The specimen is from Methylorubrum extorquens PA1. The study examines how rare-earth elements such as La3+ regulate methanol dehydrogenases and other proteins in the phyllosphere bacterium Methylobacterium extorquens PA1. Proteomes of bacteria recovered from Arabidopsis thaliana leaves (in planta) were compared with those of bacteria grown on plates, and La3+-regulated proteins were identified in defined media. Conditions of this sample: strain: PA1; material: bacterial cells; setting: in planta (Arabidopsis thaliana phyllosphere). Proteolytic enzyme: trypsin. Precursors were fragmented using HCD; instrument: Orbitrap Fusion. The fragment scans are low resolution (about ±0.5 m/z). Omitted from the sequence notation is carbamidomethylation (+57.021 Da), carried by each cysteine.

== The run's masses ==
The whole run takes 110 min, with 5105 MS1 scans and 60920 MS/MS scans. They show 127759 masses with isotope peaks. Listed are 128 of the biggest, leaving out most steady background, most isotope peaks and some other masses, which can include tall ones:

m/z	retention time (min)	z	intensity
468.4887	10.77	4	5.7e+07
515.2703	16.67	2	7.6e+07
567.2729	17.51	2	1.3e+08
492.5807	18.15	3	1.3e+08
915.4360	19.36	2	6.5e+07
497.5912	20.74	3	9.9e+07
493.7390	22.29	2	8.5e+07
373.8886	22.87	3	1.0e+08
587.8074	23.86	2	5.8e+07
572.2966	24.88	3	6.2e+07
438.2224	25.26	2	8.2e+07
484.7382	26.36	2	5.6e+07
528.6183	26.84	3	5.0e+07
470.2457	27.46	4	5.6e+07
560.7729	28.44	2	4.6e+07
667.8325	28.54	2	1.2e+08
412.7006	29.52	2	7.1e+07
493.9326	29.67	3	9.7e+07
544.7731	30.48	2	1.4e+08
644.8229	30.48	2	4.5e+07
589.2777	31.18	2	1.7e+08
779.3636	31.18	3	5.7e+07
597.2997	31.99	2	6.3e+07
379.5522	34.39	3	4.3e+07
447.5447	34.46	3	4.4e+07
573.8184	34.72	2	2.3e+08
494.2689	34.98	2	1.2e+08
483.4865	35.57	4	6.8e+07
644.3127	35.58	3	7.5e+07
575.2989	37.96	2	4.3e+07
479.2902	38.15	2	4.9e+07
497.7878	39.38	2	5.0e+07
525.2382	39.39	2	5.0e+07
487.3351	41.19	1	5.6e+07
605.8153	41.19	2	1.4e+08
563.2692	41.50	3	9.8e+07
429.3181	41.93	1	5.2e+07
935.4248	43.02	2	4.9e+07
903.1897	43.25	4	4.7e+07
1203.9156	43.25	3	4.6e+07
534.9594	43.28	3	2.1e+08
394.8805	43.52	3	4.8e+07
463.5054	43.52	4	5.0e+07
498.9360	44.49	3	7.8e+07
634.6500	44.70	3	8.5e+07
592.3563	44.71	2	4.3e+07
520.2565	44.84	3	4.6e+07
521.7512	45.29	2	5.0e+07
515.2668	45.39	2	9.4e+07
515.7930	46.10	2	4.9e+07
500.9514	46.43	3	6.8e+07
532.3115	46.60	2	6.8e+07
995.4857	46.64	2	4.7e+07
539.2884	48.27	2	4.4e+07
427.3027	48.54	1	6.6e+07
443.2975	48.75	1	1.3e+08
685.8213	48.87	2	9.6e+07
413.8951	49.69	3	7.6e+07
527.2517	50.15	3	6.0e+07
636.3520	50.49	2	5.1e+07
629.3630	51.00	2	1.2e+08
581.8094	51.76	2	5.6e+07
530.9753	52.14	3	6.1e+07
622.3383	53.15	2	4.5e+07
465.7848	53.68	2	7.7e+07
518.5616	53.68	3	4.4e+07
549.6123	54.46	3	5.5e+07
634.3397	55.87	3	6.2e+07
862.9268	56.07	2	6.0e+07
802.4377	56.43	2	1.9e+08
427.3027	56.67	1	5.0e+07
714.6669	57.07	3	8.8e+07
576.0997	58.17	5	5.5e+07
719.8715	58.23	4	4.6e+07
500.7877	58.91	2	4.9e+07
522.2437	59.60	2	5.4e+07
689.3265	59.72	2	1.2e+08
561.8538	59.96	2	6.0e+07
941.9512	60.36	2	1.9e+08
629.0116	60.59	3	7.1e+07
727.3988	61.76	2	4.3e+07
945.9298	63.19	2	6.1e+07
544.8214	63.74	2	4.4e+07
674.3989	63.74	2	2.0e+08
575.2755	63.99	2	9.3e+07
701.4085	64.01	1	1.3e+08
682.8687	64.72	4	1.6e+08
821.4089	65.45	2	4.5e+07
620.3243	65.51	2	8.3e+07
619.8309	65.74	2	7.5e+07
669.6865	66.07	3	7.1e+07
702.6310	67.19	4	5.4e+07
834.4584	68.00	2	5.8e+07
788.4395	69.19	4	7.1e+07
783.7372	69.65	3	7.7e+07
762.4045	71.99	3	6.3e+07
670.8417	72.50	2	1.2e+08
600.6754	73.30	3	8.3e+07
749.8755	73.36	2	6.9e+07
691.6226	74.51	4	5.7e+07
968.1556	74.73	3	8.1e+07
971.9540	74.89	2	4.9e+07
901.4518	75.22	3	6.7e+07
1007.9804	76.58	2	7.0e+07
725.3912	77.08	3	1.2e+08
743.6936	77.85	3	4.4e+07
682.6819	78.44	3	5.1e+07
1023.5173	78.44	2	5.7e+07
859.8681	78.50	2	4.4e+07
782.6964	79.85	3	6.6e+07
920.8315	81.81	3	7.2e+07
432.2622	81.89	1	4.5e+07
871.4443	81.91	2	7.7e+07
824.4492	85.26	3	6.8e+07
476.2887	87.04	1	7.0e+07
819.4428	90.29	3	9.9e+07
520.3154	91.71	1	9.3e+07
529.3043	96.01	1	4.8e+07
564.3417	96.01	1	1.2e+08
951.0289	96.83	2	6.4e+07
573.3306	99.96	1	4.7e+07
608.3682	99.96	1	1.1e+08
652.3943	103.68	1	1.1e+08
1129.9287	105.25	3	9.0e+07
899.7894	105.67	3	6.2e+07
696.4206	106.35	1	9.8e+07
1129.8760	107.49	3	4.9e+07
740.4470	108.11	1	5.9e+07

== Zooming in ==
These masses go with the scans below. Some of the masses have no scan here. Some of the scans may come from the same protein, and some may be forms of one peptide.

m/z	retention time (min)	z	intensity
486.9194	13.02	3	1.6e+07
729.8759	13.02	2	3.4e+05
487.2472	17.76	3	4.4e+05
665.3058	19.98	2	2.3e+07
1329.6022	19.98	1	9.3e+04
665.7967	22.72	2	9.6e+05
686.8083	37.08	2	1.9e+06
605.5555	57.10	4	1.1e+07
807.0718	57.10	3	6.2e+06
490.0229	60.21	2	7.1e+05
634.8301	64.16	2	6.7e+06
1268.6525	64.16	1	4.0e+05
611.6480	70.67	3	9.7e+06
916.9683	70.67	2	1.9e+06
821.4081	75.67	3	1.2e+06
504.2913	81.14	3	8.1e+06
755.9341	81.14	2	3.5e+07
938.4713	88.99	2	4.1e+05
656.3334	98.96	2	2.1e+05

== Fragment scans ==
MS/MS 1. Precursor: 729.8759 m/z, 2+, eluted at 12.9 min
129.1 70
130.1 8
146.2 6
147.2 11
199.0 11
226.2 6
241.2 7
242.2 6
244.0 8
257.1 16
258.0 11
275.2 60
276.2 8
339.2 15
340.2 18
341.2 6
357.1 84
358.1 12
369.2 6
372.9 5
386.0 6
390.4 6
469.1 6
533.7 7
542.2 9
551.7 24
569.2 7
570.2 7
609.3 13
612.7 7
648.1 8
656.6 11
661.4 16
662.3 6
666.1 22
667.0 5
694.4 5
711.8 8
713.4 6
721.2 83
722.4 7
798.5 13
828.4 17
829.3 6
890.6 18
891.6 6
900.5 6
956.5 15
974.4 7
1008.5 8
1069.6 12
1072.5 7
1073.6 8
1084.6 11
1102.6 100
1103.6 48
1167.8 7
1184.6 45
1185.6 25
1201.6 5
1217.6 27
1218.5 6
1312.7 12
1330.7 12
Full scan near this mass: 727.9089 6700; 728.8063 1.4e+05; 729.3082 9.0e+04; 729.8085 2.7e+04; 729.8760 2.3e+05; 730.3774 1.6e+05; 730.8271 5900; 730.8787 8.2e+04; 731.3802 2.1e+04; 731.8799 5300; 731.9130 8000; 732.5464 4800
Candidate: KLDPDNDGTLDKK, firm, 99%
Identified fragments:
129.1 70 y1-H2O
130.1 8 unknown
146.2 6 unknown
147.2 11 y1
199.0 11 unknown
226.2 6 unknown
241.2 7 unknown
242.2 6 b2
244.0 8 unknown
257.1 16 unknown
258.0 11 unknown
275.2 60 y2
276.2 8 unknown
339.2 15 b3-H2O
340.2 18 b3-NH3
341.2 6 unknown
357.1 84 b3
358.1 12 b3 M+1
369.2 6 unknown
372.9 5 unknown
386.0 6 unknown
390.4 6 y3
469.1 6 unknown
533.7 7 unknown
542.2 9 unknown
551.7 24 y10 2+
569.2 7 b5
570.2 7 unknown
609.3 13 y11 2+
612.7 7 unknown
648.1 8 unknown
656.6 11 unknown
661.4 16 y6
662.3 6 y6 M+1
666.1 22 y12 2+
667.0 5 unknown
694.4 5 unknown
711.8 8 unknown
713.4 6 unknown
721.2 83 parent-H2O 2+
722.4 7 unknown
798.5 13 b7
828.4 17 unknown
829.3 6 unknown
890.6 18 y8
891.6 6 y8 M+1
900.5 6 unknown
956.5 15 b9
974.4 7 unknown
1008.5 8 unknown
1069.6 12 b10
1072.5 7 unknown
1073.6 8 unknown
1084.6 11 y10-H2O
1102.6 100 y10
1103.6 48 y10 M+1
1167.8 7 unknown
1184.6 45 b11
1185.6 25 b11 M+1
1201.6 5 unknown
1217.6 27 y11
1218.5 6 y11 M+1
1312.7 12 b12
1330.7 12 y12

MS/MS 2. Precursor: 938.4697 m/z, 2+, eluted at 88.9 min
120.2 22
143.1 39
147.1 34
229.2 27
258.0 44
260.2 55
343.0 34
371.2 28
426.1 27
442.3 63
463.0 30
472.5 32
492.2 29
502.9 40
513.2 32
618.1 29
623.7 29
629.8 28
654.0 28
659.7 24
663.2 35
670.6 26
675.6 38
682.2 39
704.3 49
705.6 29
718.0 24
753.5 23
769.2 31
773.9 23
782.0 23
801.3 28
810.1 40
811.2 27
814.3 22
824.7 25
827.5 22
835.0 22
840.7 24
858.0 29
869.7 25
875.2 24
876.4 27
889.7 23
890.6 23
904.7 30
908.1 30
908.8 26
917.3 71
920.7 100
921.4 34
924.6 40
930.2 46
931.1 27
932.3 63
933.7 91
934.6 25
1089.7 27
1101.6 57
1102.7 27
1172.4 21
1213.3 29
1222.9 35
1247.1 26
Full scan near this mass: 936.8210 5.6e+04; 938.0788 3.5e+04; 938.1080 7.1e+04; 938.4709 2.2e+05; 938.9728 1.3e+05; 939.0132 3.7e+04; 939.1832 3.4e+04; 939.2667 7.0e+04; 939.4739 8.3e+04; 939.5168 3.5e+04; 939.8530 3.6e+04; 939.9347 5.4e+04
Candidate: [Carbamyl]-VDIAAFDPDKDGTIDLK, good, 90%
Identified fragments:
120.2 22 immonium F
143.1 39 b1
147.1 34 y1
229.2 27 unknown
258.0 44 b2
260.2 55 y2
343.0 34 a3
371.2 28 b3
426.1 27 unknown
442.3 63 b4
463.0 30 unknown
472.5 32 unknown
492.2 29 unknown
502.9 40 y9 2+
513.2 32 b5
618.1 29 unknown
623.7 29 unknown
629.8 28 unknown
654.0 28 unknown
659.7 24 unknown
663.2 35 unknown
670.6 26 unknown
675.6 38 unknown
682.2 39 y12 2+
704.3 49 unknown
705.6 29 unknown
718.0 24 y13 2+
753.5 23 y14 2+
769.2 31 unknown
773.9 23 unknown
782.0 23 unknown
801.3 28 unknown
810.1 40 y15 2+
811.2 27 unknown
814.3 22 unknown
824.7 25 unknown
827.5 22 unknown
835.0 22 unknown
840.7 24 unknown
858.0 29 unknown
869.7 25 unknown
875.2 24 unknown
876.4 27 unknown
889.7 23 unknown
890.6 23 unknown
904.7 30 unknown
908.1 30 unknown
908.8 26 unknown
917.3 71 unknown
920.7 100 unknown
921.4 34 unknown
924.6 40 unknown
930.2 46 unknown
931.1 27 unknown
932.3 63 unknown
933.7 91 unknown
934.6 25 unknown
1089.7 27 unknown
1101.6 57 y10
1102.7 27 y10 M+1
1172.4 21 unknown
1213.3 29 unknown
1222.9 35 unknown
1247.1 26 unknown

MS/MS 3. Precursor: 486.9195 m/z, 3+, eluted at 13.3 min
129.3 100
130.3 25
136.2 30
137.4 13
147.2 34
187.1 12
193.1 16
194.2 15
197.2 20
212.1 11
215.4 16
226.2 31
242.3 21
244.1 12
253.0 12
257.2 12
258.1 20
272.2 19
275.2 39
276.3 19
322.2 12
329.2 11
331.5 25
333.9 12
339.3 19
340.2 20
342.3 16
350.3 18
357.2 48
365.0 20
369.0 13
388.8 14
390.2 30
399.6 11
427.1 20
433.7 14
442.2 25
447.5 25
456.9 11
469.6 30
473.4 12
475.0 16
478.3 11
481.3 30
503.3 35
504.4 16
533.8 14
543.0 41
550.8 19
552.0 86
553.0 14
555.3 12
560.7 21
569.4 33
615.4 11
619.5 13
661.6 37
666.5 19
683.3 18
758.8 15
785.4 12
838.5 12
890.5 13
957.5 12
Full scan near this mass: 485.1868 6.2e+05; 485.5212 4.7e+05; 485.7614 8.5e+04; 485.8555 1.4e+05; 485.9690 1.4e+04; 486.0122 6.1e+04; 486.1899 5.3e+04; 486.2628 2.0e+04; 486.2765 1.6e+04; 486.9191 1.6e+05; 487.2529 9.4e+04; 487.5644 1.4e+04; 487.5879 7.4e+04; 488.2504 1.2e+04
The same neutral mass as scan 1, in a different charge state and at about the same time. Shared peaks include scan 1's b3, b5, y1, y2, y3, y6, y8 and y10 2+.
Candidate: KLDPDNDGTLDKK, firm, 99%
Identified fragments:
129.3 100 y1-H2O
130.3 25 unknown
136.2 30 unknown
137.4 13 unknown
147.2 34 y1
187.1 12 unknown
193.1 16 unknown
194.2 15 unknown
197.2 20 unknown
212.1 11 unknown
215.4 16 unknown
226.2 31 unknown
242.3 21 b2
244.1 12 unknown
253.0 12 unknown
257.2 12 y2-H2O
258.1 20 unknown
272.2 19 unknown
275.2 39 y2
276.3 19 unknown
322.2 12 unknown
329.2 11 a3
331.5 25 y6 2+
333.9 12 unknown
339.3 19 b3-H2O
340.2 20 b3-NH3
342.3 16 b6 2+
350.3 18 unknown
357.2 48 b3
365.0 20 unknown
369.0 13 unknown
388.8 14 y7 2+
390.2 30 y3
399.6 11 b7 2+
427.1 20 unknown
433.7 14 unknown
442.2 25 unknown
447.5 25 unknown
456.9 11 unknown
469.6 30 unknown
473.4 12 unknown
475.0 16 unknown
478.3 11 unknown
481.3 30 parent-H2O 3+
503.3 35 y4
504.4 16 unknown
533.8 14 unknown
543.0 41 unknown
550.8 19 unknown
552.0 86 y10 2+
553.0 14 unknown
555.3 12 unknown
560.7 21 unknown
569.4 33 b5
615.4 11 unknown
619.5 13 unknown
661.6 37 y6
666.5 19 unknown
683.3 18 b6
758.8 15 unknown
785.4 12 unknown
838.5 12 unknown
890.5 13 y8
957.5 12 unknown

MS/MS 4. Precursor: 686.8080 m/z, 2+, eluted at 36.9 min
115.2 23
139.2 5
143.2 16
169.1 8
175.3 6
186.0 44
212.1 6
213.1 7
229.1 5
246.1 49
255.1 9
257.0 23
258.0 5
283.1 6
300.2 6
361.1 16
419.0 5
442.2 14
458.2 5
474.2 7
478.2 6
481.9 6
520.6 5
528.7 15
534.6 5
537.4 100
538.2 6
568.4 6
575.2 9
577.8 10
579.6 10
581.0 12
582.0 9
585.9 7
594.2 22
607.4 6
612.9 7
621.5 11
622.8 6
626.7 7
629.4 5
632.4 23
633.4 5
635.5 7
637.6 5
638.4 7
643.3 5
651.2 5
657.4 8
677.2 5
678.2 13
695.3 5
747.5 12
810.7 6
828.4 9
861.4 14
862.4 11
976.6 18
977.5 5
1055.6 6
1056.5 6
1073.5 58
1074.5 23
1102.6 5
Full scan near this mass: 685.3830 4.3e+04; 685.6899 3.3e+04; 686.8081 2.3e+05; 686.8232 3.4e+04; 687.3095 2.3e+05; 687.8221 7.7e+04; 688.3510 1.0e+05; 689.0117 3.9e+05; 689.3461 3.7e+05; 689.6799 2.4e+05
Candidate: [Carbamyl]-AANPDNDGTIDAR, good, 85%
Identified fragments:
115.2 23 b1
139.2 5 unknown
143.2 16 unknown
169.1 8 unknown
175.3 6 y1
186.0 44 b2
212.1 6 unknown
213.1 7 unknown
229.1 5 y2-NH3
246.1 49 y2
255.1 9 unknown
257.0 23 unknown
258.0 5 unknown
283.1 6 b3-NH3
300.2 6 b3
361.1 16 y3
419.0 5 unknown
442.2 14 unknown
458.2 5 unknown
474.2 7 y4
478.2 6 unknown
481.9 6 unknown
520.6 5 unknown
528.7 15 unknown
534.6 5 unknown
537.4 100 y10 2+
538.2 6 unknown
568.4 6 unknown
575.2 9 y5
577.8 10 unknown
579.6 10 unknown
581.0 12 unknown
582.0 9 unknown
585.9 7 unknown
594.2 22 y11 2+
607.4 6 unknown
612.9 7 unknown
621.5 11 unknown
622.8 6 unknown
626.7 7 unknown
629.4 5 unknown
632.4 23 y6
633.4 5 y6 M+1
635.5 7 unknown
637.6 5 unknown
638.4 7 unknown
643.3 5 unknown
651.2 5 unknown
657.4 8 unknown
677.2 5 unknown
678.2 13 unknown
695.3 5 unknown
747.5 12 y7
810.7 6 unknown
828.4 9 unknown
861.4 14 y8
862.4 11 unknown
976.6 18 y9
977.5 5 y9 M+1
1055.6 6 y10-H2O
1056.5 6 unknown
1073.5 58 y10
1074.5 23 y10 M+1
1102.6 5 unknown

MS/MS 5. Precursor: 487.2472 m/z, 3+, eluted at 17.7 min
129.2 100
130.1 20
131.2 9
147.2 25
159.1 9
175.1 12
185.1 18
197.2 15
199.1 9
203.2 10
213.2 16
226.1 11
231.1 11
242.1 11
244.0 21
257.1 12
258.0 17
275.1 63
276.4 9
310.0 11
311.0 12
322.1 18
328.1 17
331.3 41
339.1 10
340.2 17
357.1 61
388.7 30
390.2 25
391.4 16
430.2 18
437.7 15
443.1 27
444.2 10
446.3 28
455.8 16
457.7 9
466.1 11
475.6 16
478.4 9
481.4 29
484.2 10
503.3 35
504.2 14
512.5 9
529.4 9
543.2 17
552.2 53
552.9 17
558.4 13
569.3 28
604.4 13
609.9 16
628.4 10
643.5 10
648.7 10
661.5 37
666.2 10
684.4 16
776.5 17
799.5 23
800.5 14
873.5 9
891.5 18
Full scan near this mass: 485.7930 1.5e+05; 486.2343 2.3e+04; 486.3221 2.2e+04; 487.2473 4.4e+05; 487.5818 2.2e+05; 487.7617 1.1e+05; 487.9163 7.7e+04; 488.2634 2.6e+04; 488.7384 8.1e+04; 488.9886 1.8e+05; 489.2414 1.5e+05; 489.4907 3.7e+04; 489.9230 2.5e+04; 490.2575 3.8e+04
Against scan 1, this peptide measures about 0.98 Da heavier. Recurring here: scan 1's b2, b3, b5, y1, y2, y3, y6 and y10 2+.
Candidate: KLDPDN[Deamidated]DGTLDKK, firm, 99%
Identified fragments:
129.2 100 y1-H2O
130.1 20 unknown
131.2 9 unknown
147.2 25 y1
159.1 9 unknown
175.1 12 unknown
185.1 18 unknown
197.2 15 unknown
199.1 9 unknown
203.2 10 unknown
213.2 16 unknown
226.1 11 unknown
231.1 11 unknown
242.1 11 b2
244.0 21 unknown
257.1 12 unknown
258.0 17 unknown
275.1 63 y2
276.4 9 unknown
310.0 11 unknown
311.0 12 unknown
322.1 18 unknown
328.1 17 unknown
331.3 41 y6 2+
339.1 10 unknown
340.2 17 b3-NH3
357.1 61 b3
388.7 30 y7 2+
390.2 25 y3
391.4 16 unknown
430.2 18 unknown
437.7 15 unknown
443.1 27 unknown
444.2 10 unknown
446.3 28 y8 2+
455.8 16 unknown
457.7 9 unknown
466.1 11 unknown
475.6 16 unknown
478.4 9 unknown
481.4 29 unknown
484.2 10 unknown
503.3 35 y4
504.2 14 y4 M+1
512.5 9 unknown
529.4 9 unknown
543.2 17 unknown
552.2 53 y10 2+
552.9 17 unknown
558.4 13 unknown
569.3 28 b5
604.4 13 y5
609.9 16 y11 2+
628.4 10 unknown
643.5 10 unknown
648.7 10 unknown
661.5 37 y6
666.2 10 unknown
684.4 16 b6
776.5 17 y7
799.5 23 b7
800.5 14 b7 M+1
873.5 9 unknown
891.5 18 y8

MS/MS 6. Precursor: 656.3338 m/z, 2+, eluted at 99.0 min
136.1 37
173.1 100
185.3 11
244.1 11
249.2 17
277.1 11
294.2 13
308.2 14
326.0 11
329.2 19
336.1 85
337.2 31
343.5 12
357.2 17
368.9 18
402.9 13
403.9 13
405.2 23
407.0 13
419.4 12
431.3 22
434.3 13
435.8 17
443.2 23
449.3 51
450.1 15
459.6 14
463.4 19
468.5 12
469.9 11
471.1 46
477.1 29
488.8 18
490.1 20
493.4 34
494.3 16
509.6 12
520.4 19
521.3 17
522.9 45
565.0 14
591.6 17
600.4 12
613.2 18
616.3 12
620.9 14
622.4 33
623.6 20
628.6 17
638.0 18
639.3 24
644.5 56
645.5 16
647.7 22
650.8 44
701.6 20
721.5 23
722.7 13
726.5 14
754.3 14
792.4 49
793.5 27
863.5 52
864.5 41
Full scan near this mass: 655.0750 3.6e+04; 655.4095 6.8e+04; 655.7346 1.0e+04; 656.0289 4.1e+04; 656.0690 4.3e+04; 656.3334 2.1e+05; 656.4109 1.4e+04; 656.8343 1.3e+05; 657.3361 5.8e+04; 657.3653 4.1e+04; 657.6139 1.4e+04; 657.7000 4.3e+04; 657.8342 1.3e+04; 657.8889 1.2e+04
Candidate: [Carbamyl]-EYLAAVEAQFK, good, 90%
Identified fragments:
136.1 37 immonium Y
173.1 100 b1
185.3 11 unknown
244.1 11 unknown
249.2 17 unknown
277.1 11 unknown
294.2 13 y2
308.2 14 a2
326.0 11 unknown
329.2 19 unknown
336.1 85 b2
337.2 31 unknown
343.5 12 unknown
357.2 17 unknown
368.9 18 unknown
402.9 13 unknown
403.9 13 unknown
405.2 23 y3-NH3
407.0 13 unknown
419.4 12 unknown
431.3 22 b3-H2O
434.3 13 unknown
435.8 17 unknown
443.2 23 unknown
449.3 51 b3
450.1 15 b3 M+1
459.6 14 unknown
463.4 19 unknown
468.5 12 unknown
469.9 11 unknown
471.1 46 unknown
477.1 29 unknown
488.8 18 unknown
490.1 20 unknown
493.4 34 y4
494.3 16 unknown
509.6 12 unknown
520.4 19 b4
521.3 17 unknown
522.9 45 unknown
565.0 14 unknown
591.6 17 unknown
600.4 12 unknown
613.2 18 unknown
616.3 12 unknown
620.9 14 unknown
622.4 33 y5
623.6 20 unknown
628.6 17 unknown
638.0 18 unknown
639.3 24 unknown
644.5 56 unknown
645.5 16 unknown
647.7 22 parent-H2O 2+
650.8 44 unknown
701.6 20 unknown
721.5 23 y6
722.7 13 y6 M+1
726.5 14 unknown
754.3 14 unknown
792.4 49 y7
793.5 27 y7 M+1
863.5 52 y8
864.5 41 unknown

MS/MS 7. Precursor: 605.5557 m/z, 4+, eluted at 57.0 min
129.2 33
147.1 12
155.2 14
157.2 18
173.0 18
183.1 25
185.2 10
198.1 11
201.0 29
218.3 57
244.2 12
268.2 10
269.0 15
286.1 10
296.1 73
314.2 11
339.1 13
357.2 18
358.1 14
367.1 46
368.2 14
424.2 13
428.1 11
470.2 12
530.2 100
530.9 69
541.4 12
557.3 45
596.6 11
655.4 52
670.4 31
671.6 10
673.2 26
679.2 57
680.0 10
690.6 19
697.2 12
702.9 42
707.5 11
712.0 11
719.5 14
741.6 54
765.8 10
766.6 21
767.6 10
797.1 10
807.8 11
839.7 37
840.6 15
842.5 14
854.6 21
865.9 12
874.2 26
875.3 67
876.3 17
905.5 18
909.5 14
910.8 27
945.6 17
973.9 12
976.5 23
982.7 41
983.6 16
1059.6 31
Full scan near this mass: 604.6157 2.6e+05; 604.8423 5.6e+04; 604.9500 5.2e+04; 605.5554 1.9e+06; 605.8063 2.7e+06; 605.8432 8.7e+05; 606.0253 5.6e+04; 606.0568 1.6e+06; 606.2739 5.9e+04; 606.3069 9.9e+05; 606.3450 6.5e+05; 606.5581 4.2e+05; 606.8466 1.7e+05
Candidate: EALAAGSAAFDKLDPDKDGTLDAK, firm, 99%
Identified fragments:
129.2 33 y1-H2O
147.1 12 y1
155.2 14 unknown
157.2 18 unknown
173.0 18 a2
183.1 25 b2-H2O
185.2 10 unknown
198.1 11 unknown
201.0 29 b2
218.3 57 y2
244.2 12 unknown
268.2 10 unknown
269.0 15 unknown
286.1 10 a3
296.1 73 unknown
314.2 11 b3
339.1 13 unknown
357.2 18 unknown
358.1 14 unknown
367.1 46 unknown
368.2 14 unknown
424.2 13 unknown
428.1 11 unknown
470.2 12 unknown
530.2 100 y10 2+ or y5-NH3
530.9 69 unknown
541.4 12 unknown
557.3 45 unknown
596.6 11 unknown
655.4 52 y19 3+
670.4 31 unknown
671.6 10 unknown
673.2 26 unknown
679.2 57 y20 3+
680.0 10 unknown
690.6 19 unknown
697.2 12 unknown
702.9 42 y21 3+
707.5 11 unknown
712.0 11 unknown
719.5 14 y7
741.6 54 unknown
765.8 10 y14 2+
766.6 21 unknown
767.6 10 unknown
797.1 10 unknown
807.8 11 unknown
839.7 37 y15 2+
840.6 15 unknown
842.5 14 unknown
854.6 21 unknown
865.9 12 unknown
874.2 26 unknown
875.3 67 y16 2+
876.3 17 unknown
905.5 18 unknown
909.5 14 unknown
910.8 27 y17 2+
945.6 17 unknown
973.9 12 unknown
976.5 23 unknown
982.7 41 y19 2+
983.6 16 unknown
1059.6 31 y10

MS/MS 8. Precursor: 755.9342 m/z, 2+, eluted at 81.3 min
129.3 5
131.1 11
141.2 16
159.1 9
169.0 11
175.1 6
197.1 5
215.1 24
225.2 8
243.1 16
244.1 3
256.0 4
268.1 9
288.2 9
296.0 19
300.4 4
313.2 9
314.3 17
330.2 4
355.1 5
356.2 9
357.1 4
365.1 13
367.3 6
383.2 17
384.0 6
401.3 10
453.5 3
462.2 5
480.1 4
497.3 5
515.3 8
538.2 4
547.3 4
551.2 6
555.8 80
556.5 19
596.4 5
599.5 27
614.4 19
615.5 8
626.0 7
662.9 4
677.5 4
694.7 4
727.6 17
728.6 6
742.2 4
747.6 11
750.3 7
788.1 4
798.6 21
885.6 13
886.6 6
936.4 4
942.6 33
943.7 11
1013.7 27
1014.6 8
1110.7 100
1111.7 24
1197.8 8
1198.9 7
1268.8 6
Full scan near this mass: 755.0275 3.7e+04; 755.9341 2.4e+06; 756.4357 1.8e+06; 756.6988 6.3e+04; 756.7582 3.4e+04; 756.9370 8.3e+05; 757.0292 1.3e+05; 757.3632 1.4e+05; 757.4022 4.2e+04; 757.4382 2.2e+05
Candidate: ELASPAGSALVNLIR, firm, 99%
Identified fragments:
129.3 5 unknown
131.1 11 unknown
141.2 16 unknown
159.1 9 unknown
169.0 11 unknown
175.1 6 y1
197.1 5 unknown
215.1 24 a2
225.2 8 b2-H2O
243.1 16 b2
244.1 3 unknown
256.0 4 unknown
268.1 9 unknown
288.2 9 y2
296.0 19 unknown
300.4 4 unknown
313.2 9 unknown
314.3 17 b3
330.2 4 unknown
355.1 5 unknown
356.2 9 unknown
357.1 4 unknown
365.1 13 unknown
367.3 6 unknown
383.2 17 b4-H2O
384.0 6 unknown
401.3 10 b4 or y3
453.5 3 unknown
462.2 5 unknown
480.1 4 unknown
497.3 5 y4-H2O
515.3 8 y4
538.2 4 unknown
547.3 4 unknown
551.2 6 b6-H2O
555.8 80 y11 2+
556.5 19 unknown
596.4 5 y5-H2O
599.5 27 y12 2+
614.4 19 y5
615.5 8 y5 M+1
626.0 7 y13-H2O 2+
662.9 4 unknown
677.5 4 unknown
694.7 4 unknown
727.6 17 y6
728.6 6 y6 M+1
742.2 4 unknown
747.6 11 unknown
750.3 7 unknown
788.1 4 unknown
798.6 21 y7
885.6 13 y8
886.6 6 y8 M+1
936.4 4 unknown
942.6 33 y9
943.7 11 y9 M+1
1013.7 27 y10
1014.6 8 y10 M+1
1110.7 100 y11
1111.7 24 y11 M+1
1197.8 8 y12
1198.9 7 y12 M+1
1268.8 6 y13

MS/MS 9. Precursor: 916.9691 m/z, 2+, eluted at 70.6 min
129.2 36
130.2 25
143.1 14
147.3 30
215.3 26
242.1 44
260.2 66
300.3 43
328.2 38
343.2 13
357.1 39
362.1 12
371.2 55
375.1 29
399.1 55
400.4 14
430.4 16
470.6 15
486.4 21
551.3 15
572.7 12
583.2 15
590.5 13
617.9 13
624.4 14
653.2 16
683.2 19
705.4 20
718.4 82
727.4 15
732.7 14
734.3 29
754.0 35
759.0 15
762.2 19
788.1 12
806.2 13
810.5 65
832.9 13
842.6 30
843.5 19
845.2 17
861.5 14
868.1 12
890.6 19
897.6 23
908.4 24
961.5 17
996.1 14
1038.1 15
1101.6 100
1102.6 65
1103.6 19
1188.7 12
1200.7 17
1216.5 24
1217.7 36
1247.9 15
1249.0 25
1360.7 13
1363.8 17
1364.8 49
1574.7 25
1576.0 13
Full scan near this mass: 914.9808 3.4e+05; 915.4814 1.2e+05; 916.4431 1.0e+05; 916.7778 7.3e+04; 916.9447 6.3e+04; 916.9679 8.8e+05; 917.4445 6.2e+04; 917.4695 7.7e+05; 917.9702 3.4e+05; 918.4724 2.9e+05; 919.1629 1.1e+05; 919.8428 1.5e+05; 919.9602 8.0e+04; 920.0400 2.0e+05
Against scan 2, the neutral mass is about 43.00 Da lighter. Shared peaks include that scan's y1, y2 and y10. Moved by the same mass: scan 2's b2 to 215.3, b3 to 328.2, b4 to 399.1.
Candidate: VDIAAFDPDKDGTIDLK, firm, 99%
Identified fragments:
129.2 36 y1-H2O
130.2 25 unknown
143.1 14 unknown
147.3 30 y1
215.3 26 b2
242.1 44 y2-H2O
260.2 66 y2
300.3 43 a3
328.2 38 b3
343.2 13 unknown
357.1 39 unknown
362.1 12 unknown
371.2 55 a4
375.1 29 y3
399.1 55 b4
400.4 14 unknown
430.4 16 unknown
470.6 15 unknown
486.4 21 unknown
551.3 15 y10 2+
572.7 12 unknown
583.2 15 unknown
590.5 13 unknown
617.9 13 unknown
624.4 14 unknown
653.2 16 unknown
683.2 19 unknown
705.4 20 unknown
718.4 82 unknown
727.4 15 unknown
732.7 14 unknown
734.3 29 unknown
754.0 35 unknown
759.0 15 unknown
762.2 19 unknown
788.1 12 unknown
806.2 13 unknown
810.5 65 unknown
832.9 13 unknown
842.6 30 unknown
843.5 19 unknown
845.2 17 unknown
861.5 14 unknown
868.1 12 unknown
890.6 19 unknown
897.6 23 unknown
908.4 24 unknown
961.5 17 unknown
996.1 14 unknown
1038.1 15 unknown
1101.6 100 y10
1102.6 65 y10 M+1
1103.6 19 unknown
1188.7 12 unknown
1200.7 17 unknown
1216.5 24 y11
1217.7 36 unknown
1247.9 15 unknown
1249.0 25 unknown
1360.7 13 unknown
1363.8 17 y12
1364.8 49 unknown
1574.7 25 unknown
1576.0 13 unknown

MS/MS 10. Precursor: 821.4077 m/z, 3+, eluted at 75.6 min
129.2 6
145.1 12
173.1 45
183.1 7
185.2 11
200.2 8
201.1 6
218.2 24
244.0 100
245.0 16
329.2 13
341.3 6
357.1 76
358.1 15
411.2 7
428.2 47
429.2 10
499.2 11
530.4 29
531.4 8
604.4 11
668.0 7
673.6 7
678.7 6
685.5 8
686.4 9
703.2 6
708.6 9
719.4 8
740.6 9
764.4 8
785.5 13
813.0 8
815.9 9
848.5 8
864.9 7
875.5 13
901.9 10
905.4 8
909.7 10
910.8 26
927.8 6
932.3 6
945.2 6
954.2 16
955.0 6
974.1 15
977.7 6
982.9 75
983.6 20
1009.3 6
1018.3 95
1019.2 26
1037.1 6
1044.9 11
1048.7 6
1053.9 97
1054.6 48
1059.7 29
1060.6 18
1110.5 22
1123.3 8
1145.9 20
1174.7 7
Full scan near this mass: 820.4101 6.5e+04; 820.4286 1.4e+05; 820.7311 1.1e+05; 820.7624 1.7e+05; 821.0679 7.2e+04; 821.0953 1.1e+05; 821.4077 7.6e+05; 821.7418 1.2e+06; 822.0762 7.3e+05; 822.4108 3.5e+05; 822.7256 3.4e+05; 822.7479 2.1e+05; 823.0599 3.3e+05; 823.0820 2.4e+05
Relative to scan 7, the neutral mass is about 43.01 Da heavier. Recurring here: that scan's y2, y7, y10, y17 2+ and y19 2+. Shifted by that mass: that scan's b2 to 244.0, b3 to 357.1.
Candidate: [Carbamyl]-EALAAGSAAFDKLDPDKDGTLDAK, good, 90%
Identified fragments:
129.2 6 y1-H2O
145.1 12 a1
173.1 45 b1
183.1 7 unknown
185.2 11 unknown
200.2 8 y2-H2O
201.1 6 unknown
218.2 24 y2
244.0 100 b2
245.0 16 unknown
329.2 13 a3
341.3 6 unknown
357.1 76 b3
358.1 15 b3 M+1
411.2 7 unknown
428.2 47 b4
429.2 10 b4 M+1
499.2 11 b5
530.4 29 y10 2+ or y5-NH3
531.4 8 unknown
604.4 11 y6
668.0 7 unknown
673.6 7 unknown
678.7 6 unknown
685.5 8 unknown
686.4 9 a8
703.2 6 unknown
708.6 9 y13 2+
719.4 8 y7
740.6 9 y22 3+
764.4 8 y23 3+
785.5 13 b9
813.0 8 unknown
815.9 9 unknown
848.5 8 unknown
864.9 7 unknown
875.5 13 unknown
901.9 10 unknown
905.4 8 unknown
909.7 10 unknown
910.8 26 y17 2+
927.8 6 unknown
932.3 6 b10
945.2 6 unknown
954.2 16 y18 2+
955.0 6 unknown
974.1 15 unknown
977.7 6 unknown
982.9 75 y19 2+
983.6 20 unknown
1009.3 6 unknown
1018.3 95 y20 2+
1019.2 26 unknown
1037.1 6 unknown
1044.9 11 unknown
1048.7 6 unknown
1053.9 97 y21 2+
1054.6 48 unknown
1059.7 29 y10
1060.6 18 y10 M+1
1110.5 22 y22 2+
1123.3 8 b22 2+
1145.9 20 y23 2+
1174.7 7 y11

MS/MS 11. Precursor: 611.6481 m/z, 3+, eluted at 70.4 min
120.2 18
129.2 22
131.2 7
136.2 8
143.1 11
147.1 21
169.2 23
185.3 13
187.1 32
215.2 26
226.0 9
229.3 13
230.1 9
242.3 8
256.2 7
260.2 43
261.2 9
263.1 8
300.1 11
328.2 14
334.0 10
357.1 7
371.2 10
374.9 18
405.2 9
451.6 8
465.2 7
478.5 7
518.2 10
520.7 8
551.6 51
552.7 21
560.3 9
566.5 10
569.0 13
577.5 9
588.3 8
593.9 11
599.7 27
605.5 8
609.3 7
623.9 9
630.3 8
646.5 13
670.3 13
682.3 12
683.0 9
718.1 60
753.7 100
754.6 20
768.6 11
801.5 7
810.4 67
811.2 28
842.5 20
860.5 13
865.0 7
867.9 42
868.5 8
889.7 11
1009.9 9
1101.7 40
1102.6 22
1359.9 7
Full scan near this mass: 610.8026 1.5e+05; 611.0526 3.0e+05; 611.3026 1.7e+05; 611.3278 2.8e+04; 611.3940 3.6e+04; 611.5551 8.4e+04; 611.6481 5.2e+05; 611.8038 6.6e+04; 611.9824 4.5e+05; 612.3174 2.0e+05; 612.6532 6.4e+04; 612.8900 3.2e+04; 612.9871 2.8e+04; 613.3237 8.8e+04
Same neutral mass as scan 9, in a different charge state and at about the same time. Recurring here: scan 9's b2, b3, y1, y2, y10 and y10 2+.
Candidate: VDIAAFDPDKDGTIDLK, firm, 99%
Identified fragments:
120.2 18 immonium F
129.2 22 y1-H2O
131.2 7 unknown
136.2 8 unknown
143.1 11 unknown
147.1 21 y1
169.2 23 unknown
185.3 13 unknown
187.1 32 a2
215.2 26 b2
226.0 9 unknown
229.3 13 unknown
230.1 9 unknown
242.3 8 y2-H2O
256.2 7 unknown
260.2 43 y2
261.2 9 unknown
263.1 8 unknown
300.1 11 unknown
328.2 14 b3
334.0 10 unknown
357.1 7 y3-H2O
371.2 10 unknown
374.9 18 unknown
405.2 9 unknown
451.6 8 unknown
465.2 7 unknown
478.5 7 unknown
518.2 10 unknown
520.7 8 unknown
551.6 51 y10 2+
552.7 21 unknown
560.3 9 unknown
566.5 10 unknown
569.0 13 unknown
577.5 9 unknown
588.3 8 unknown
593.9 11 unknown
599.7 27 unknown
605.5 8 unknown
609.3 7 y11 2+
623.9 9 unknown
630.3 8 unknown
646.5 13 y6
670.3 13 unknown
682.3 12 y12 2+
683.0 9 unknown
718.1 60 y13 2+
753.7 100 y14 2+
754.6 20 unknown
768.6 11 unknown
801.5 7 unknown
810.4 67 y15 2+
811.2 28 unknown
842.5 20 unknown
860.5 13 unknown
865.0 7 unknown
867.9 42 y16 2+
868.5 8 unknown
889.7 11 unknown
1009.9 9 unknown
1101.7 40 y10
1102.6 22 y10 M+1
1359.9 7 unknown

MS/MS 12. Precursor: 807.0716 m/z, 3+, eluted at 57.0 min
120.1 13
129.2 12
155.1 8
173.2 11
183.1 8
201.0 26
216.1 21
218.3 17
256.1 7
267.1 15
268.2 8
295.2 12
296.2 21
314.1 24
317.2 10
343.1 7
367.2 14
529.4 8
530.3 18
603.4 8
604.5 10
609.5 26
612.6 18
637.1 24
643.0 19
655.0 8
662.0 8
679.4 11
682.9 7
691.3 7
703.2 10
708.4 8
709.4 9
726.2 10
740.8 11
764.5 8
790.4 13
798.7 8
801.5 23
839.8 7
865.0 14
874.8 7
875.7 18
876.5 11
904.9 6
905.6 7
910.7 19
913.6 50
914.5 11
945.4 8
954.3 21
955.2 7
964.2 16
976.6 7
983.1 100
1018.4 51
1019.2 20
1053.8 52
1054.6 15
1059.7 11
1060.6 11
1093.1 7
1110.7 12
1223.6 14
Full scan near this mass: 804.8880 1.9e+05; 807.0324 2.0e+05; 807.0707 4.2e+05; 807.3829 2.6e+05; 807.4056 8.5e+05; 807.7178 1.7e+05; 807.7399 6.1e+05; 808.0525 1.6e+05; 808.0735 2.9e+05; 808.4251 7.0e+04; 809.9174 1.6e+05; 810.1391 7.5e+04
The same neutral mass as scan 7, at another charge and at about the same time. Recurring here: scan 7's b2, b3, y2, y10, y15 2+ and y17 2+.
Candidate: EALAAGSAAFDKLDPDKDGTLDAK, good, 90%
Identified fragments:
120.1 13 immonium F
129.2 12 unknown
155.1 8 unknown
173.2 11 a2
183.1 8 b2-H2O
201.0 26 b2
216.1 21 unknown
218.3 17 y2
256.1 7 unknown
267.1 15 unknown
268.2 8 unknown
295.2 12 unknown
296.2 21 b3-H2O
314.1 24 b3
317.2 10 unknown
343.1 7 unknown
367.2 14 b4-H2O
529.4 8 y5-H2O
530.3 18 y10 2+ or y5-NH3
603.4 8 unknown
604.5 10 y6
609.5 26 unknown
612.6 18 unknown
637.1 24 unknown
643.0 19 unknown
655.0 8 unknown
662.0 8 unknown
679.4 11 unknown
682.9 7 unknown
691.3 7 unknown
703.2 10 unknown
708.4 8 y13 2+
709.4 9 unknown
726.2 10 unknown
740.8 11 unknown
764.5 8 unknown
790.4 13 unknown
798.7 8 unknown
801.5 23 unknown
839.8 7 y15 2+
865.0 14 unknown
874.8 7 y16 2+
875.7 18 unknown
876.5 11 unknown
904.9 6 unknown
905.6 7 unknown
910.7 19 y17 2+
913.6 50 unknown
914.5 11 unknown
945.4 8 unknown
954.3 21 y18 2+
955.2 7 unknown
964.2 16 unknown
976.6 7 unknown
983.1 100 unknown
1018.4 51 y20 2+
1019.2 20 unknown
1053.8 52 y21 2+
1054.6 15 unknown
1059.7 11 y10
1060.6 11 unknown
1093.1 7 unknown
1110.7 12 unknown
1223.6 14 unknown

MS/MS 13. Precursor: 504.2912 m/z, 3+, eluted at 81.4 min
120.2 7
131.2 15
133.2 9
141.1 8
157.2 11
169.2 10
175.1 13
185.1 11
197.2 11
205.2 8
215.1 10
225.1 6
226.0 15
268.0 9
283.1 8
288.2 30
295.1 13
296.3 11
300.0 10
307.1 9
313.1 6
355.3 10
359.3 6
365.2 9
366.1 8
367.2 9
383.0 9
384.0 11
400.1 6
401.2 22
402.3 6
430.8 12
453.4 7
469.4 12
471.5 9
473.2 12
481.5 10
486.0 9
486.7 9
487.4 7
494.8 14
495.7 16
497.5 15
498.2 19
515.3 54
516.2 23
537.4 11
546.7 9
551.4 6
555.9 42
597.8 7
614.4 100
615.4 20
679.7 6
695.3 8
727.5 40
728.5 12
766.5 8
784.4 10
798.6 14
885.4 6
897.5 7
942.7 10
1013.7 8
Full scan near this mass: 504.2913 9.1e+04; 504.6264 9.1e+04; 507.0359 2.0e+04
Same neutral mass as scan 8, in a different charge state and at about the same time. The peaks in common include that scan's y2, y4, y5, y6, y7, y8, y9 and y10.
Candidate: ELASPAGSALVNLIR, firm, 99%
Identified fragments:
120.2 7 unknown
131.2 15 unknown
133.2 9 unknown
141.1 8 unknown
157.2 11 unknown
169.2 10 unknown
175.1 13 y1
185.1 11 unknown
197.2 11 unknown
205.2 8 unknown
215.1 10 a2
225.1 6 b2-H2O
226.0 15 unknown
268.0 9 unknown
283.1 8 unknown
288.2 30 y2
295.1 13 unknown
296.3 11 unknown
300.0 10 unknown
307.1 9 unknown
313.1 6 unknown
355.3 10 unknown
359.3 6 unknown
365.2 9 unknown
366.1 8 unknown
367.2 9 unknown
383.0 9 unknown
384.0 11 unknown
400.1 6 y7 2+
401.2 22 b4 or y3
402.3 6 unknown
430.8 12 unknown
453.4 7 unknown
469.4 12 unknown
471.5 9 unknown
473.2 12 unknown
481.5 10 unknown
486.0 9 unknown
486.7 9 unknown
487.4 7 unknown
494.8 14 unknown
495.7 16 unknown
497.5 15 unknown
498.2 19 unknown
515.3 54 y4
516.2 23 y4 M+1
537.4 11 unknown
546.7 9 unknown
551.4 6 b6-H2O
555.9 42 y11 2+ or b12 2+
597.8 7 unknown
614.4 100 y5
615.4 20 y5 M+1
679.7 6 unknown
695.3 8 unknown
727.5 40 y6
728.5 12 y6 M+1
766.5 8 unknown
784.4 10 b9
798.6 14 y7
885.4 6 y8
897.5 7 b10
942.7 10 y9
1013.7 8 y10

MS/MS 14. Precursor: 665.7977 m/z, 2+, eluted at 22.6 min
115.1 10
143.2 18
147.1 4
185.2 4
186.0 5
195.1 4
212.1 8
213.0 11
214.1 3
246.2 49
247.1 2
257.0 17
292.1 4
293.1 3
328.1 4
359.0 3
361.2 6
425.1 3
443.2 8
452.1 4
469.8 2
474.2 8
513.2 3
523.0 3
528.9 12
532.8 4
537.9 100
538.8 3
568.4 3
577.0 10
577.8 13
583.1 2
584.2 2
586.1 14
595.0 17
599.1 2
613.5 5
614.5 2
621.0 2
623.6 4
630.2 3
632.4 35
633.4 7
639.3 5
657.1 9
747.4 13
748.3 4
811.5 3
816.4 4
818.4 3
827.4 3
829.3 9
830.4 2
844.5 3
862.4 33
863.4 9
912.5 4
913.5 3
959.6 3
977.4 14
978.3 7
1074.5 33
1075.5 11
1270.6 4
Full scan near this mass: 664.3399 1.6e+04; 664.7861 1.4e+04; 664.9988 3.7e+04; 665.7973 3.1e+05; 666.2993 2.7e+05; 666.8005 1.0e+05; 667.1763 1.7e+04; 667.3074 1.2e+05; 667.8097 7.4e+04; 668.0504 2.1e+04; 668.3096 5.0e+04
Compared with scan 4, the neutral mass is about 42.02 Da lighter. The peaks in common include that scan's y2, y3, y4, y6 and y7.
Candidate: AANPDN[Deamidated]DGTIDAR, firm, 98%
Identified fragments:
115.1 10 a2
143.2 18 b2
147.1 4 unknown
185.2 4 unknown
186.0 5 unknown
195.1 4 unknown
212.1 8 unknown
213.0 11 unknown
214.1 3 unknown
246.2 49 y2
247.1 2 unknown
257.0 17 unknown
292.1 4 unknown
293.1 3 unknown
328.1 4 unknown
359.0 3 unknown
361.2 6 y3
425.1 3 unknown
443.2 8 unknown
452.1 4 b5-NH3
469.8 2 unknown
474.2 8 y4
513.2 3 unknown
523.0 3 unknown
528.9 12 y10-H2O 2+
532.8 4 unknown
537.9 100 y10 2+
538.8 3 unknown
568.4 3 unknown
577.0 10 unknown
577.8 13 unknown
583.1 2 unknown
584.2 2 unknown
586.1 14 unknown
595.0 17 y11 2+
599.1 2 unknown
613.5 5 unknown
614.5 2 unknown
621.0 2 unknown
623.6 4 unknown
630.2 3 unknown
632.4 35 y6
633.4 7 y6 M+1
639.3 5 unknown
657.1 9 parent-H2O 2+
747.4 13 y7
748.3 4 y7 M+1
811.5 3 unknown
816.4 4 unknown
818.4 3 unknown
827.4 3 unknown
829.3 9 a9
830.4 2 unknown
844.5 3 y8-H2O
862.4 33 y8
863.4 9 y8 M+1
912.5 4 unknown
913.5 3 unknown
959.6 3 y9-H2O
977.4 14 y9
978.3 7 y9 M+1
1074.5 33 y10
1075.5 11 y10 M+1
1270.6 4 unknown

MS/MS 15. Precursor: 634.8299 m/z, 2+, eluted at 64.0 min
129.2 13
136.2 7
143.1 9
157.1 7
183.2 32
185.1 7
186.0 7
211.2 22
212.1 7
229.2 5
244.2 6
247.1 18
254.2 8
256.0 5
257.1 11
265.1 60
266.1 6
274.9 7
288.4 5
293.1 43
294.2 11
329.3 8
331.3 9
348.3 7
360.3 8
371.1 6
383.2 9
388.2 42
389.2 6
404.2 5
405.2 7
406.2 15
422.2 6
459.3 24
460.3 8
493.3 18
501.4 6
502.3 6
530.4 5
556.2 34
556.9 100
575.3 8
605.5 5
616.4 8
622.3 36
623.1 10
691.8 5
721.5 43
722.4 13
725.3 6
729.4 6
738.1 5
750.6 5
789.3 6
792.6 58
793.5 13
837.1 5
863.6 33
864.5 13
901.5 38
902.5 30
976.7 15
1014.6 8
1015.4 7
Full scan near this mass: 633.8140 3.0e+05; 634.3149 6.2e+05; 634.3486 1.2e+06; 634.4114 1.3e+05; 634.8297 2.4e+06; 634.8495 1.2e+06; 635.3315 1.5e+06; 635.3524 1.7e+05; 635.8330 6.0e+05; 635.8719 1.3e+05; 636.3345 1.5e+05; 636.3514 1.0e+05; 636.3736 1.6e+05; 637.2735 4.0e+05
Relative to scan 6, the neutral mass is about 43.01 Da lighter. The peaks in common include that scan's y4, y5, y6, y7 and y8. Moved by the same mass: scan 6's b2 to 293.1, b3 to 406.2.
Candidate: EYLAAVEAQFK, firm, 99%
Identified fragments:
129.2 13 y1-H2O
136.2 7 immonium Y
143.1 9 unknown
157.1 7 unknown
183.2 32 unknown
185.1 7 unknown
186.0 7 unknown
211.2 22 unknown
212.1 7 unknown
229.2 5 unknown
244.2 6 unknown
247.1 18 unknown
254.2 8 unknown
256.0 5 unknown
257.1 11 unknown
265.1 60 a2
266.1 6 unknown
274.9 7 unknown
288.4 5 unknown
293.1 43 b2
294.2 11 unknown
329.3 8 unknown
331.3 9 unknown
348.3 7 unknown
360.3 8 unknown
371.1 6 unknown
383.2 9 unknown
388.2 42 b3-H2O
389.2 6 b3-H2O M+1
404.2 5 y3-H2O
405.2 7 y3-NH3
406.2 15 b3
422.2 6 y3
459.3 24 b4-H2O
460.3 8 b4-H2O M+1
493.3 18 y4
501.4 6 unknown
502.3 6 unknown
530.4 5 b5-H2O
556.2 34 unknown
556.9 100 unknown
575.3 8 unknown
605.5 5 unknown
616.4 8 unknown
622.3 36 y5
623.1 10 y5 M+1
691.8 5 unknown
721.5 43 y6
722.4 13 y6 M+1
725.3 6 unknown
729.4 6 unknown
738.1 5 unknown
750.6 5 unknown
789.3 6 unknown
792.6 58 y7
793.5 13 y7 M+1
837.1 5 unknown
863.6 33 y8
864.5 13 y8 M+1
901.5 38 unknown
902.5 30 unknown
976.7 15 y9
1014.6 8 unknown
1015.4 7 unknown

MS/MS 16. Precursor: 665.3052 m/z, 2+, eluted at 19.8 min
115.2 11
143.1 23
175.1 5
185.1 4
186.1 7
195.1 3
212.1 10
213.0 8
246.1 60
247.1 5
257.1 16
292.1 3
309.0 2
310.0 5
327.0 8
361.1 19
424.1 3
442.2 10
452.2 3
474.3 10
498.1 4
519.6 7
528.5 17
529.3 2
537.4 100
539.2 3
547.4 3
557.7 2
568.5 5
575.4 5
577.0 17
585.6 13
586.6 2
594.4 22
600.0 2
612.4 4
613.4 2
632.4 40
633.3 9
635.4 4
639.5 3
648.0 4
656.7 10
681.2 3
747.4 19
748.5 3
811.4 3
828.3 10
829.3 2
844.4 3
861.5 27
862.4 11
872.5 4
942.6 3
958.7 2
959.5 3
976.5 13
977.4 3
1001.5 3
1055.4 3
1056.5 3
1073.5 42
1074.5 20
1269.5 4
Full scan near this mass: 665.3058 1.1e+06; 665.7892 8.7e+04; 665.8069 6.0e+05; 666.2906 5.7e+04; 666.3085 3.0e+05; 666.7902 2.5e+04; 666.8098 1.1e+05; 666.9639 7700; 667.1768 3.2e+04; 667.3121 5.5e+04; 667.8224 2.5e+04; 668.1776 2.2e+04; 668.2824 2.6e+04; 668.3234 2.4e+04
Compared with scan 14, the neutral mass is about 0.98 Da lighter. The peaks in common include scan 14's b2, y2, y3, y4, y6, y7 and y10 2+.
Candidate: AANPDNDGTIDAR, firm, 99%
Identified fragments:
115.2 11 a2
143.1 23 b2
175.1 5 y1
185.1 4 unknown
186.1 7 unknown
195.1 3 unknown
212.1 10 unknown
213.0 8 unknown
246.1 60 y2
247.1 5 unknown
257.1 16 b3
292.1 3 unknown
309.0 2 unknown
310.0 5 unknown
327.0 8 unknown
361.1 19 y3
424.1 3 unknown
442.2 10 unknown
452.2 3 b5-NH3
474.3 10 y4
498.1 4 unknown
519.6 7 unknown
528.5 17 y10-H2O 2+
529.3 2 unknown
537.4 100 y10 2+
539.2 3 unknown
547.4 3 unknown
557.7 2 unknown
568.5 5 unknown
575.4 5 y5
577.0 17 unknown
585.6 13 unknown
586.6 2 unknown
594.4 22 y11 2+
600.0 2 unknown
612.4 4 unknown
613.4 2 unknown
632.4 40 y6
633.3 9 y6 M+1
635.4 4 unknown
639.5 3 unknown
648.0 4 unknown
656.7 10 unknown
681.2 3 b7-NH3
747.4 19 y7
748.5 3 y7 M+1
811.4 3 unknown
828.3 10 a9
829.3 2 unknown
844.4 3 y8-NH3
861.5 27 y8
862.4 11 y8 M+1
872.5 4 unknown
942.6 3 unknown
958.7 2 unknown
959.5 3 y9-NH3
976.5 13 y9
977.4 3 y9 M+1
1001.5 3 unknown
1055.4 3 y10-H2O
1056.5 3 unknown
1073.5 42 y10
1074.5 20 y10 M+1
1269.5 4 unknown

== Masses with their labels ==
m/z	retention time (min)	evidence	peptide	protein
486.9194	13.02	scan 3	KLDPDNDGTLDKK	Calcium-binding protein (A0A1S1P9W6)
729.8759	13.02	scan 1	KLDPDNDGTLDKK	Calcium-binding protein (A0A1S1P9W6)
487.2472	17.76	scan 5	KLDPDN[Deamidated]DGTLDKK	Calcium-binding protein (A0A1S1P9W6)
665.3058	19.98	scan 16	AANPDNDGTIDAR	Calcium-binding protein (A0A1S1P9W6)
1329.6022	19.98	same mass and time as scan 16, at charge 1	AANPDNDGTIDAR	Calcium-binding protein (A0A1S1P9W6)
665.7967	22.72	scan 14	AANPDN[Deamidated]DGTIDAR	Calcium-binding protein (A0A1S1P9W6)
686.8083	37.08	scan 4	[Carbamyl]-AANPDNDGTIDAR	Calcium-binding protein (A0A1S1P9W6)
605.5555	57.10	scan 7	EALAAGSAAFDKLDPDKDGTLDAK	Calcium-binding protein (A0A1S1P9W6)
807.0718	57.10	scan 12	EALAAGSAAFDKLDPDKDGTLDAK	Calcium-binding protein (A0A1S1P9W6)
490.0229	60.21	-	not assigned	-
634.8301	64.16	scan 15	EYLAAVEAQFK	Calcium-binding protein (A0A1S1P9W6)
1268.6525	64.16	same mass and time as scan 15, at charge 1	EYLAAVEAQFK	Calcium-binding protein (A0A1S1P9W6)
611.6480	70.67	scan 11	VDIAAFDPDKDGTIDLK	Calcium-binding protein (A0A1S1P9W6)
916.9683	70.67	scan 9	VDIAAFDPDKDGTIDLK	Calcium-binding protein (A0A1S1P9W6)
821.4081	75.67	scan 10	[Carbamyl]-EALAAGSAAFDKLDPDKDGTLDAK	Calcium-binding protein (A0A1S1P9W6)
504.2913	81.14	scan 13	ELASPAGSALVNLIR	Calcium-binding protein (A0A1S1P9W6)
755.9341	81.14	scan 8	ELASPAGSALVNLIR	Calcium-binding protein (A0A1S1P9W6)
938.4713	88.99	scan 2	[Carbamyl]-VDIAAFDPDKDGTIDLK	Calcium-binding protein (A0A1S1P9W6)
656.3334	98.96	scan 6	[Carbamyl]-EYLAAVEAQFK	Calcium-binding protein (A0A1S1P9W6)

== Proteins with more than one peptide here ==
- Scans 1, 2, 3, 4, 5, 6, 7, 8, 9, 10, 11, 12, 13, 14, 15 and 16: 6 peptides of Calcium-binding protein (BK022_10105, A0A1S1P9W6, Methylorubrum extorquens). These scans cover residues 29-69 and 82-133 of its 133 residues.